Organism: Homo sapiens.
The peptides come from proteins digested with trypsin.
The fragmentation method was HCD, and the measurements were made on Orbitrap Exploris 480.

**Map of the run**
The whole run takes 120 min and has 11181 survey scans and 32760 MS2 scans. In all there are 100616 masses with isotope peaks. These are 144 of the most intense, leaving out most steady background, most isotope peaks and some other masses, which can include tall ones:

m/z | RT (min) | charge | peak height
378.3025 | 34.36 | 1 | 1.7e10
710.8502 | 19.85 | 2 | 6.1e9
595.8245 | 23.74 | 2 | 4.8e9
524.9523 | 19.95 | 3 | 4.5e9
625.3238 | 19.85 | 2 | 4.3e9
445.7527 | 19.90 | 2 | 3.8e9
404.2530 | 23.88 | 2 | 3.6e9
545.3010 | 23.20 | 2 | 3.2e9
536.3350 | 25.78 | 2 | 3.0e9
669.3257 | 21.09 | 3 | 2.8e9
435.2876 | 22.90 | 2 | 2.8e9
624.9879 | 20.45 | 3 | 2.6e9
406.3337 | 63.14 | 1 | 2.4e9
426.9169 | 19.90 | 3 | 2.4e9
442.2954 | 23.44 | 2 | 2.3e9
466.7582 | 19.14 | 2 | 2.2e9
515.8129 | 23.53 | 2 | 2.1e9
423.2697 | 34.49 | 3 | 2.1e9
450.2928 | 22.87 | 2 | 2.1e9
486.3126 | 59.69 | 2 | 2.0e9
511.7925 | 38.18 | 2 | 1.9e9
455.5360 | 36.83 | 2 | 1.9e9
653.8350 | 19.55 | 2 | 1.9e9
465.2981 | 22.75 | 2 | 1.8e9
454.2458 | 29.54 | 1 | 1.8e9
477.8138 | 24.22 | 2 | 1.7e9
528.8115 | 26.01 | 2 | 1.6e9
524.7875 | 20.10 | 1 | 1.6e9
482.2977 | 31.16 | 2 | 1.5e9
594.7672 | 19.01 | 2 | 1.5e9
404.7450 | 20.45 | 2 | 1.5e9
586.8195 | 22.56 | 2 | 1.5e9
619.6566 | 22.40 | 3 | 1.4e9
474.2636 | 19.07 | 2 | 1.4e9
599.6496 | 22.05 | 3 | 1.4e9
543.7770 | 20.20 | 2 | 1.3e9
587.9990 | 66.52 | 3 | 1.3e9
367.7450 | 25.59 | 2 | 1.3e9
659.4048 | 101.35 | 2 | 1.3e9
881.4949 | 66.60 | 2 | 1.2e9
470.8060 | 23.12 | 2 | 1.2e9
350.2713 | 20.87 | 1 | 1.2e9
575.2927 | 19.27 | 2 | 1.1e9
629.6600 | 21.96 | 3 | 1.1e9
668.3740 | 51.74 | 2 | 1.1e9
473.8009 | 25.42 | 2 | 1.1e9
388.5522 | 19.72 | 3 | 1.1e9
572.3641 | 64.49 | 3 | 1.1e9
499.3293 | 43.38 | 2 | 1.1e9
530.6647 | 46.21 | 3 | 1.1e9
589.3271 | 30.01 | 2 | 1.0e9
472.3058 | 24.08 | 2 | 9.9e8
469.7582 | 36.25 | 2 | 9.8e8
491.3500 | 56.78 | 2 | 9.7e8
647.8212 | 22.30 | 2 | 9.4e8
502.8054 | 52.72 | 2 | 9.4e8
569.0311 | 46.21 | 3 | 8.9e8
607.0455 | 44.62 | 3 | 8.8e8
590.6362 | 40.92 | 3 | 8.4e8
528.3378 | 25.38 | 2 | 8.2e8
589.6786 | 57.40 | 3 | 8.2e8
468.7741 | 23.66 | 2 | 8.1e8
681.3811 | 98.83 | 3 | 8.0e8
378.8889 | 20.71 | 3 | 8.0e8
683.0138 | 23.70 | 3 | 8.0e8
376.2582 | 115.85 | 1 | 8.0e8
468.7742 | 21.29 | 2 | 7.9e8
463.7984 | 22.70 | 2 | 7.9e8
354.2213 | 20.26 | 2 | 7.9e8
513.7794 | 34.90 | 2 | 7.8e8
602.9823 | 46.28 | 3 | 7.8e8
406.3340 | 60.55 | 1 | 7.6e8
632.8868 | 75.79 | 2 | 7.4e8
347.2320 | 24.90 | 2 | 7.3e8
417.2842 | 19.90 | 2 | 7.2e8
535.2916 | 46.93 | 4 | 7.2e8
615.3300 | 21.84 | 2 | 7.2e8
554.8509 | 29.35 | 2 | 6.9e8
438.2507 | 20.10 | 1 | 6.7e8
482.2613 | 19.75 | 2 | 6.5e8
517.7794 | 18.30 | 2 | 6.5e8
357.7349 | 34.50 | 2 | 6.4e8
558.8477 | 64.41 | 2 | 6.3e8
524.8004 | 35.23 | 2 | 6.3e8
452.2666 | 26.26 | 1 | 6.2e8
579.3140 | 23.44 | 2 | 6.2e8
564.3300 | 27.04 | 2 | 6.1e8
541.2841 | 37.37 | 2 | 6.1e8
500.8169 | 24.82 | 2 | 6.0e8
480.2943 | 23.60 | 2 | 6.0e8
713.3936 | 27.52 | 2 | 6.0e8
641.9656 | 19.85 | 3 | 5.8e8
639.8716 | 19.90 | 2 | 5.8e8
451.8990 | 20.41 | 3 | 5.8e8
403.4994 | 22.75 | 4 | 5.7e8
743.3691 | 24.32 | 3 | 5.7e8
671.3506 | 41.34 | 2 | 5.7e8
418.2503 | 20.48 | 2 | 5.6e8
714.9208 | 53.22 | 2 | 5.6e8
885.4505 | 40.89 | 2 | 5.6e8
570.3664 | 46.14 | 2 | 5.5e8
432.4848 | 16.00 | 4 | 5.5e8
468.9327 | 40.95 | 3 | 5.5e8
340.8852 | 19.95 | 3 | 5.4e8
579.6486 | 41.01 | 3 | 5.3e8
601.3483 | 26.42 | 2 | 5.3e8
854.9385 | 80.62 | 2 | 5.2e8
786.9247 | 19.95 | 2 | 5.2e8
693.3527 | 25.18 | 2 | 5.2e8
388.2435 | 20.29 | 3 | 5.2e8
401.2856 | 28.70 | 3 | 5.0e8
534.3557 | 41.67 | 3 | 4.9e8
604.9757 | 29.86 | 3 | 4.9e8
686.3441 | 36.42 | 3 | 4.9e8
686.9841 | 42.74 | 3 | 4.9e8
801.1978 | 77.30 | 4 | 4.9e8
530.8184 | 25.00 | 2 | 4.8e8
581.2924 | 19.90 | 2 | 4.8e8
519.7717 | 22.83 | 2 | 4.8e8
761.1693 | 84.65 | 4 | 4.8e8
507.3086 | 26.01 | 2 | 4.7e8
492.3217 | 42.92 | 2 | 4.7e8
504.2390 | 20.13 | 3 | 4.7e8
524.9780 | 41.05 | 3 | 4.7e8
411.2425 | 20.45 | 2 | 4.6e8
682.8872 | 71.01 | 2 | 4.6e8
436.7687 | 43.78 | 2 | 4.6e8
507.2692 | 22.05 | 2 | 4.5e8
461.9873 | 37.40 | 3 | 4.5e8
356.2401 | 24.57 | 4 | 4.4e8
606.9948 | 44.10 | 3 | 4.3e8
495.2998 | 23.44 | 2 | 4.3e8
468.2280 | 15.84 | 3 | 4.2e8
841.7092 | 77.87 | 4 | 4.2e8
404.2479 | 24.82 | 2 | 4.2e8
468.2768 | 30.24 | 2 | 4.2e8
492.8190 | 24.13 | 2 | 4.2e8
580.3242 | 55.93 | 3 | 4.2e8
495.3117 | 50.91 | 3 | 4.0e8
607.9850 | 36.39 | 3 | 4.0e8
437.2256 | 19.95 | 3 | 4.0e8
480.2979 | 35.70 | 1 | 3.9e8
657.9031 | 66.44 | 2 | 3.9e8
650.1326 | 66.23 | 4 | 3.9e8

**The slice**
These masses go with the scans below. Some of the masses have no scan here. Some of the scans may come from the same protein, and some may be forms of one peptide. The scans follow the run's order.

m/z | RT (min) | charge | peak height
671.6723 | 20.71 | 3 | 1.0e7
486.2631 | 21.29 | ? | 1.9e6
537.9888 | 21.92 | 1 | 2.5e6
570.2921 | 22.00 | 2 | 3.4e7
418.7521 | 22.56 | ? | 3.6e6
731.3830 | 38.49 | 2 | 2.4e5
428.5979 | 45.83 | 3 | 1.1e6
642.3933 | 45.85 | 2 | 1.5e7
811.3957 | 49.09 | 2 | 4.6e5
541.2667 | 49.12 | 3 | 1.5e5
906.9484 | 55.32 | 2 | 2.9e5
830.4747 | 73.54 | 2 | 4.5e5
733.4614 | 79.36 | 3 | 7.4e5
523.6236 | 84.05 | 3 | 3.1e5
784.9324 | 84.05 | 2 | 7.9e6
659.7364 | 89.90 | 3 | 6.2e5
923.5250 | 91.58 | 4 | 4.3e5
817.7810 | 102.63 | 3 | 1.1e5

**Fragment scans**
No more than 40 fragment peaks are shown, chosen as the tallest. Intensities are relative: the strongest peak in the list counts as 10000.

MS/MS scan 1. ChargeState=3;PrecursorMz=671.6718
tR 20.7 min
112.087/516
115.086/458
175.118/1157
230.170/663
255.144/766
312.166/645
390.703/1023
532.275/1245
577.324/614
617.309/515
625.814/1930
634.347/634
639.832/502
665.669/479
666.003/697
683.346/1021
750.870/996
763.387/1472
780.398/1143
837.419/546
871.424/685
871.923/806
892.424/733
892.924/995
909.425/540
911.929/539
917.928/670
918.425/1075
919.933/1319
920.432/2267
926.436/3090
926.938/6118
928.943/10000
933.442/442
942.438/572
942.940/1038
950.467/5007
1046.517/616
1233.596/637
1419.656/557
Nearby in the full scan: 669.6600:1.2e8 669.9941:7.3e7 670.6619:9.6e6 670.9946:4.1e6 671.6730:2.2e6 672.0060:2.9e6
Top candidate: no confident match

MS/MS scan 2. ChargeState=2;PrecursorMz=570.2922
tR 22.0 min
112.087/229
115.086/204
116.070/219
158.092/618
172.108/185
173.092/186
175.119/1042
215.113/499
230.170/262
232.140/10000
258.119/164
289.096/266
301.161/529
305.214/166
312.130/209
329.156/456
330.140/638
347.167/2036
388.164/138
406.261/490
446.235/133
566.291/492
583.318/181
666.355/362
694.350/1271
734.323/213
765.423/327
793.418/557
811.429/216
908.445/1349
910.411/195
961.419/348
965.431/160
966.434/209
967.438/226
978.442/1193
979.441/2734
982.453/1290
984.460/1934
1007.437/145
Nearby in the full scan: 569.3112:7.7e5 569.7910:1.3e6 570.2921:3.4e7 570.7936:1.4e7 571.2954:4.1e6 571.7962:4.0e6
Top candidate: [TMTpro]-TC[Carbamidomethyl]QVN[Deamidated]GR
Posterior probability: 0.99
Close rivals: nothing close
Assignments:
112.087  R-NH3 immonium
158.092  y1-NH3
175.119  y1
215.113  y2-NH3
232.140  y2
289.096  internal C[Carbamidomethyl]Q
305.214  tag ion
329.156  y3-H2O
330.140  y3-NH3
347.167  y3
388.164  internal C[Carbamidomethyl]QV
406.261  b1
446.235  y4
566.291  b2
666.355  a3
694.350  b3
734.323  y6
765.423  a4
793.418  b4
908.445  b5

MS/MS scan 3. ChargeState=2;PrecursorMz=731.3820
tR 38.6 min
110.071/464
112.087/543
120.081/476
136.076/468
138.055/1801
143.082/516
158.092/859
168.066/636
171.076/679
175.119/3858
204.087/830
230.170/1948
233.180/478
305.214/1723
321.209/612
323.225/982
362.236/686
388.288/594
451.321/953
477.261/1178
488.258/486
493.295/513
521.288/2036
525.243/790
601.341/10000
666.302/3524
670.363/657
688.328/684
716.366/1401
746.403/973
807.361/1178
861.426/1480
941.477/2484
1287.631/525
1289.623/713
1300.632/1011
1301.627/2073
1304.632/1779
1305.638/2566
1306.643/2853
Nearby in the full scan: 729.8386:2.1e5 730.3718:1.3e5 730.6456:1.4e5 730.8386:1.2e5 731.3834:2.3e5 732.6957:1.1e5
Top candidate: [TMTpro]-SEPQN[Deamidated]LGGAAGR
Posterior probability: 0.70
Close rivals: another sequence or form 0.30
Assignments:
112.087  R-NH3 immonium
143.082  internal AA
158.092  y1-NH3
175.119  y1
305.214  tag ion
488.258  y6
493.295  a2
521.288  b2
601.341  y7
716.366  y8
746.403  b4
861.426  b5
941.477  y10

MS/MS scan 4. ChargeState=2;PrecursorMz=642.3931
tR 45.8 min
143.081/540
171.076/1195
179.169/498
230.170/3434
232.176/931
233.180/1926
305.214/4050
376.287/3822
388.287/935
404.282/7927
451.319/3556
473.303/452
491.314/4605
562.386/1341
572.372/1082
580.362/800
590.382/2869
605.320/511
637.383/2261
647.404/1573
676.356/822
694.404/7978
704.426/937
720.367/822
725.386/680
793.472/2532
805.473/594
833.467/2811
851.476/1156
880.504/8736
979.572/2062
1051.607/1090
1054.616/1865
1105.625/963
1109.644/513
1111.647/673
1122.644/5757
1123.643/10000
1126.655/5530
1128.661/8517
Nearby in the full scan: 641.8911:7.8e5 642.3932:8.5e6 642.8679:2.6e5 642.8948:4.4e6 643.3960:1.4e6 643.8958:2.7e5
Top candidate: [TMTpro]-VSVGGEK[TMTpro]
Posterior probability: 0.99
Close rivals: nothing close
Assignments:
305.214  tag ion
376.287  a1
404.282  b1
451.319  y1
473.303  b2-H2O
491.314  b2
562.386  a3
572.372  b3-H2O
580.362  y2
590.382  b3
637.383  y3
647.404  b4
694.404  y4
704.426  b5
793.472  y5
805.473  a6
833.467  b6
880.504  y6

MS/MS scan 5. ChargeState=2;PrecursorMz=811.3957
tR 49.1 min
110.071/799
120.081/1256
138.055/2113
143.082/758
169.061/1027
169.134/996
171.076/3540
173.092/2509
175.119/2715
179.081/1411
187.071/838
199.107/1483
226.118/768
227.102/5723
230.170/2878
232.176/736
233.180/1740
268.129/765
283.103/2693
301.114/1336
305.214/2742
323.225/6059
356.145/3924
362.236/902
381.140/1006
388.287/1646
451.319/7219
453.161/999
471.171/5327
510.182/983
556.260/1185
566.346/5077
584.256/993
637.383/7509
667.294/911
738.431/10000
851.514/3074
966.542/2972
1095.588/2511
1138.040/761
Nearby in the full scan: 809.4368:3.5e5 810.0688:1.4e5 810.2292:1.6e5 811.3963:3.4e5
Top candidate: EGNPEEDLTADK[TMTpro]
Posterior probability: 0.99
Close rivals: nothing close
Assignments:
169.061  b2-H2O
173.092  internal TA
187.071  b2
199.107  internal PE-CO
227.102  internal PE
283.103  b3-H2O
301.114  b3
305.214  tag ion
356.145  internal PEE
381.140  b4-NH3
451.319  y1
471.171  internal PEED
510.182  b5-NH3
566.346  y2
584.256  internal PEEDL
637.383  y3
738.431  y4
851.514  y5
966.542  y6
1095.588  y7

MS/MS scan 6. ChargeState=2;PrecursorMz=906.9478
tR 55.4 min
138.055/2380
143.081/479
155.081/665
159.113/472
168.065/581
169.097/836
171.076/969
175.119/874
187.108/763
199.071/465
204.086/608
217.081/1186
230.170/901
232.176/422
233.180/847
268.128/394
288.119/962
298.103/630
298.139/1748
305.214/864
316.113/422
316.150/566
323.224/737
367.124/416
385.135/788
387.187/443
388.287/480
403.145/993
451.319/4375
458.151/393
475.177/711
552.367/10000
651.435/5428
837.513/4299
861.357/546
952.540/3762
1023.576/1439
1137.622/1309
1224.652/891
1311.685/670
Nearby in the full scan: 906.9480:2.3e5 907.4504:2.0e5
Top candidate: VSEADSSNADWVTK[TMTpro]
Posterior probability: 0.99
Close rivals: nothing close
Assignments:
159.113  a2
169.097  b2-H2O
187.108  b2
199.071  internal SE-H2O
217.081  internal SE
288.119  internal SEA
298.103  internal EAD-H2O
298.139  b3-H2O
305.214  tag ion
316.113  internal EAD
316.150  b3
387.187  b4
403.145  internal SEAD
451.319  y1
552.367  y2
651.435  y3
837.513  y4
861.357  b9
952.540  y5
1023.576  y6
1137.622  y7
1224.652  y8
1311.685  y9

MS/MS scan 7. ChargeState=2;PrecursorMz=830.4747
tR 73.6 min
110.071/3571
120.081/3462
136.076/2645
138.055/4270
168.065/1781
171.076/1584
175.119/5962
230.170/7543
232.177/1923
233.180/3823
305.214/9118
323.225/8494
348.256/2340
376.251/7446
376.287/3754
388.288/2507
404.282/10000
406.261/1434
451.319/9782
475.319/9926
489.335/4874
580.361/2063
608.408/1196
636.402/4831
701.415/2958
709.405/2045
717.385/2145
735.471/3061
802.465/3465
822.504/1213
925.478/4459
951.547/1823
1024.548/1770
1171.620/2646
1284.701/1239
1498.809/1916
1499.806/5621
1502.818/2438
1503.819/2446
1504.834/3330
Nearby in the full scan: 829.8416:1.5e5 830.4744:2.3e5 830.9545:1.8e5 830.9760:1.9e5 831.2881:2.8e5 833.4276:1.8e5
Top candidate: [TMTpro]-ALFVSEEEK[TMTpro]
Posterior probability: 0.99
Close rivals: nothing close
Assignments:
120.081  F immonium
305.214  tag ion
348.256  a1
376.251  b1
451.319  y1
489.335  b2
580.361  y2
608.408  a3
636.402  b3
709.405  y3
735.471  b4
822.504  b5
925.478  y5
951.547  b6
1024.548  y6
1171.620  y7
1284.701  y8

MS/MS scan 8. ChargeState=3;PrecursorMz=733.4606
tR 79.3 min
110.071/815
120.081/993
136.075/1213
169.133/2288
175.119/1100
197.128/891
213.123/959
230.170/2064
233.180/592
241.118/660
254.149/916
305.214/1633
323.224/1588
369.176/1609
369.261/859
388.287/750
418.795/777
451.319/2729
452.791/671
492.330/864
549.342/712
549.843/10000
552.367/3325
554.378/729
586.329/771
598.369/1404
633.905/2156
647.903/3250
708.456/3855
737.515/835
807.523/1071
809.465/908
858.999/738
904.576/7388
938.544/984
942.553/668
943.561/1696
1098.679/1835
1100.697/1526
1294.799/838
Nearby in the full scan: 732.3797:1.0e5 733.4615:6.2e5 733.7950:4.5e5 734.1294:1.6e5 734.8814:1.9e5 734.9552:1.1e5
Top candidate: [TMTpro]-K[TMTpro]VFDPVPVGVTK[TMTpro]
Posterior probability: 0.99
Close rivals: nothing close
Assignments:
120.081  F immonium
169.133  internal PV-CO
197.128  internal PV
254.149  internal PVG
305.214  tag ion
369.261  b1++
418.795  b2++
451.319  y1
452.791  y6++
492.330  b3++
549.342  internal PVPVGV
549.843  b4++
552.367  y2
598.369  b5++
647.903  b6++
708.456  y4
737.515  b1
807.523  y5
904.576  y6
1098.679  b4
1100.697  y8
1294.799  b6

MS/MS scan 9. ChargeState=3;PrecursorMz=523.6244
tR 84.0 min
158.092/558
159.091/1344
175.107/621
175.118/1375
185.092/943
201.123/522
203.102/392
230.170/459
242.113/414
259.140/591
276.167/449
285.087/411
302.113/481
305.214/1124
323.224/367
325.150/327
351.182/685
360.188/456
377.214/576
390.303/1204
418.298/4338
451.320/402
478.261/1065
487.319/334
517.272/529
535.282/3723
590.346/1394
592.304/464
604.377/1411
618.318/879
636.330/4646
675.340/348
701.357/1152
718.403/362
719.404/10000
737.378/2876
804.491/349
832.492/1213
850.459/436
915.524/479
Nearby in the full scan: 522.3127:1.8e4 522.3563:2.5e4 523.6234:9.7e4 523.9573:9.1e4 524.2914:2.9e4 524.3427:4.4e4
Top candidate: [TMTpro]-LWDLTTGTTTR
Posterior probability: 0.99
Close rivals: nothing close
Assignments:
158.092  y1-NH3
159.091  W immonium
175.107  internal TT-CO
175.118  y1
185.092  internal TT-H2O
203.102  internal TT
259.140  y2-NH3
276.167  y2
302.113  internal WD
305.214  tag ion
360.188  y3-NH3
377.214  y3
390.303  a1
418.298  b1
478.261  y4
517.272  y5-H2O
535.282  y5
604.377  b2
618.318  y6-H2O
636.330  y6
719.404  b3
737.378  y7
804.491  a4
832.492  b4
850.459  y8
915.524  b5-H2O

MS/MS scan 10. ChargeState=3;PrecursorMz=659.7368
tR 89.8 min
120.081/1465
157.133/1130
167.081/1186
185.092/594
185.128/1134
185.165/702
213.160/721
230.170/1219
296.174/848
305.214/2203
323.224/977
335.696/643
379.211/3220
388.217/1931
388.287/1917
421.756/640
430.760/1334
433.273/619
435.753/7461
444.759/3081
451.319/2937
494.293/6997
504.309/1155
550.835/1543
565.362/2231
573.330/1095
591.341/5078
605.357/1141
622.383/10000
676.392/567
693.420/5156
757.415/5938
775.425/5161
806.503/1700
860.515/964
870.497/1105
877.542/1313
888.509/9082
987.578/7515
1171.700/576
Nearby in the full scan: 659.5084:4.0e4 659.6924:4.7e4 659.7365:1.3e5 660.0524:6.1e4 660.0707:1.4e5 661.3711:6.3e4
Top candidate: [TMTpro]-QASPSIVIALAGNK[TMTpro]
Posterior probability: 0.99
Close rivals: nothing close
Assignments:
157.133  internal IA-CO
167.081  internal SP-H2O
185.092  internal SP
185.128  internal IA
185.165  internal IV-CO
213.160  internal IV
305.214  tag ion
430.760  y6-NH3++
433.273  b1
451.319  y1
504.309  b2
565.362  y2
573.330  b3-H2O
591.341  b3
605.357  y3-NH3
622.383  y3
676.392  y4-NH3
693.420  y4
757.415  b5-H2O
775.425  b5
806.503  y5
860.515  y6-NH3
870.497  b6-H2O
877.542  y6
888.509  b6
987.578  b7
1171.700  b9

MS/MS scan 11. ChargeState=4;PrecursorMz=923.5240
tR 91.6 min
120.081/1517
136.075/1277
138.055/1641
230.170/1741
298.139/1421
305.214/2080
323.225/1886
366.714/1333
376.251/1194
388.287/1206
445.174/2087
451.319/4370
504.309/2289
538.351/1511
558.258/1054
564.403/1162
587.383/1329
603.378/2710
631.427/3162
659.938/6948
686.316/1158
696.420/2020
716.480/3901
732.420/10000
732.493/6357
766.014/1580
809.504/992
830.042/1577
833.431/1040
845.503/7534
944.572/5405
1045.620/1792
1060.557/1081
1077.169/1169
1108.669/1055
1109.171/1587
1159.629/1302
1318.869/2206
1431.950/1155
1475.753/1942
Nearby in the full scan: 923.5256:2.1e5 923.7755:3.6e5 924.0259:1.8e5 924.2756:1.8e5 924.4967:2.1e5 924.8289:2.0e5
Top candidate: [TMTpro]-AQVEIVTDGEEPAEM[Oxidation]IQVLGPK[TMTpro]PALK[TMTpro]
Posterior probability: 0.99
Close rivals: nothing close
Assignments:
298.139  internal EPA
305.214  tag ion
376.251  b1
445.174  internal PAEM[Oxidation]
451.319  y1
504.309  b2
558.258  internal PAEM[Oxidation]I
564.403  y2
587.383  internal GPK[TMTpro]
603.378  b3
631.427  y6++
659.938  y7++
686.316  internal PAEM[Oxidation]IQ
716.480  y8++
732.420  b4
732.493  y4
766.014  y9++
830.042  y10++
845.503  b5
944.572  b6
1045.620  b7
1108.669  y15++
1109.171  y15++ M+1
1318.869  y7
1431.950  y8
1475.753  b11

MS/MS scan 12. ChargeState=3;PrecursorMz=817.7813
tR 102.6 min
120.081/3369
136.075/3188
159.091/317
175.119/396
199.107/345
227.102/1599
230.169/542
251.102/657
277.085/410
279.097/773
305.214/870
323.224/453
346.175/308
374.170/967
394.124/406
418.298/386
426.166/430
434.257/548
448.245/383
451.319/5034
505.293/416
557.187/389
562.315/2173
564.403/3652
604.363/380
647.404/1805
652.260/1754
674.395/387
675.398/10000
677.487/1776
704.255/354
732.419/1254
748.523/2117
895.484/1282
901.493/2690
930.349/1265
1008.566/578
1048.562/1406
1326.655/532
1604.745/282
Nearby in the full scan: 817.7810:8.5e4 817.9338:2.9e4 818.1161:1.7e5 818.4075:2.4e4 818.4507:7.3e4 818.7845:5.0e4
Top candidate: [TMTpro]-EAGIPEFYDYDVALIK[TMTpro]
Posterior probability: 0.99
Close rivals: nothing close
Assignments:
120.081  F immonium
136.075  Y immonium
199.107  internal PE-CO
227.102  internal PE
251.102  internal YD-CO
279.097  internal YD
305.214  tag ion
374.170  internal PEF
394.124  internal DYD
426.166  internal FYD
434.257  b1
451.319  y1
505.293  b2
557.187  internal YDYD
562.315  b3
564.403  y2
647.404  a4
652.260  internal PEFYD
675.398  b4
677.487  y3
748.523  y4
901.493  b6
1048.562  b7
1326.655  b9
1604.745  b11

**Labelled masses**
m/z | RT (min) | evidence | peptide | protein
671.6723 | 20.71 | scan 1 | unknown | -
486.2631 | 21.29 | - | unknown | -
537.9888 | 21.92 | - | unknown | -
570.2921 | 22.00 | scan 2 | [TMTpro]-TC[Carbamidomethyl]QVN[Deamidated]GR | CFB
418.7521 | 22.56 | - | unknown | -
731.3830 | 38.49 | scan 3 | [TMTpro]-SEPQN[Deamidated]LGGAAGR (uncertain) | RAB5B, if the peptide is right
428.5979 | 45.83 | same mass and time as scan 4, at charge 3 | [TMTpro]-VSVGGEK[TMTpro] | CFB
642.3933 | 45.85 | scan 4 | [TMTpro]-VSVGGEK[TMTpro] | CFB
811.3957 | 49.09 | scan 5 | EGNPEEDLTADK[TMTpro] | CAPG
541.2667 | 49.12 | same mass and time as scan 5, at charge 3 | EGNPEEDLTADK[TMTpro] | CAPG
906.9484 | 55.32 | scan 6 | VSEADSSNADWVTK[TMTpro] | CFB
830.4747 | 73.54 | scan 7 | [TMTpro]-ALFVSEEEK[TMTpro] | CFB
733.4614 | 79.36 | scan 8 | [TMTpro]-K[TMTpro]VFDPVPVGVTK[TMTpro] | DHX9
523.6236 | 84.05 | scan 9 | [TMTpro]-LWDLTTGTTTR | RACK1
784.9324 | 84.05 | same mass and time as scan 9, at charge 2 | [TMTpro]-LWDLTTGTTTR | RACK1
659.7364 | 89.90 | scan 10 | [TMTpro]-QASPSIVIALAGNK[TMTpro] | RAB5B
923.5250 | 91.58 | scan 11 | [TMTpro]-AQVEIVTDGEEPAEM[Oxidation]IQVLGPK[TMTpro]PALK[TMTpro] | CAPG
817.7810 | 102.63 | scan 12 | [TMTpro]-EAGIPEFYDYDVALIK[TMTpro] | CFB

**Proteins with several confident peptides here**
- Scans 2, 4, 6, 7 and 12: 5 peptides of Complement factor B (CFB, P00751). These scans cover residues 144-150, 324-337, 539-545, 566-581 and 630-638 of its 764 residues.
- Scans 5 and 11: 2 peptides of Macrophage-capping protein (CAPG, P40121). These scans cover residues 206-243 of its 348 residues.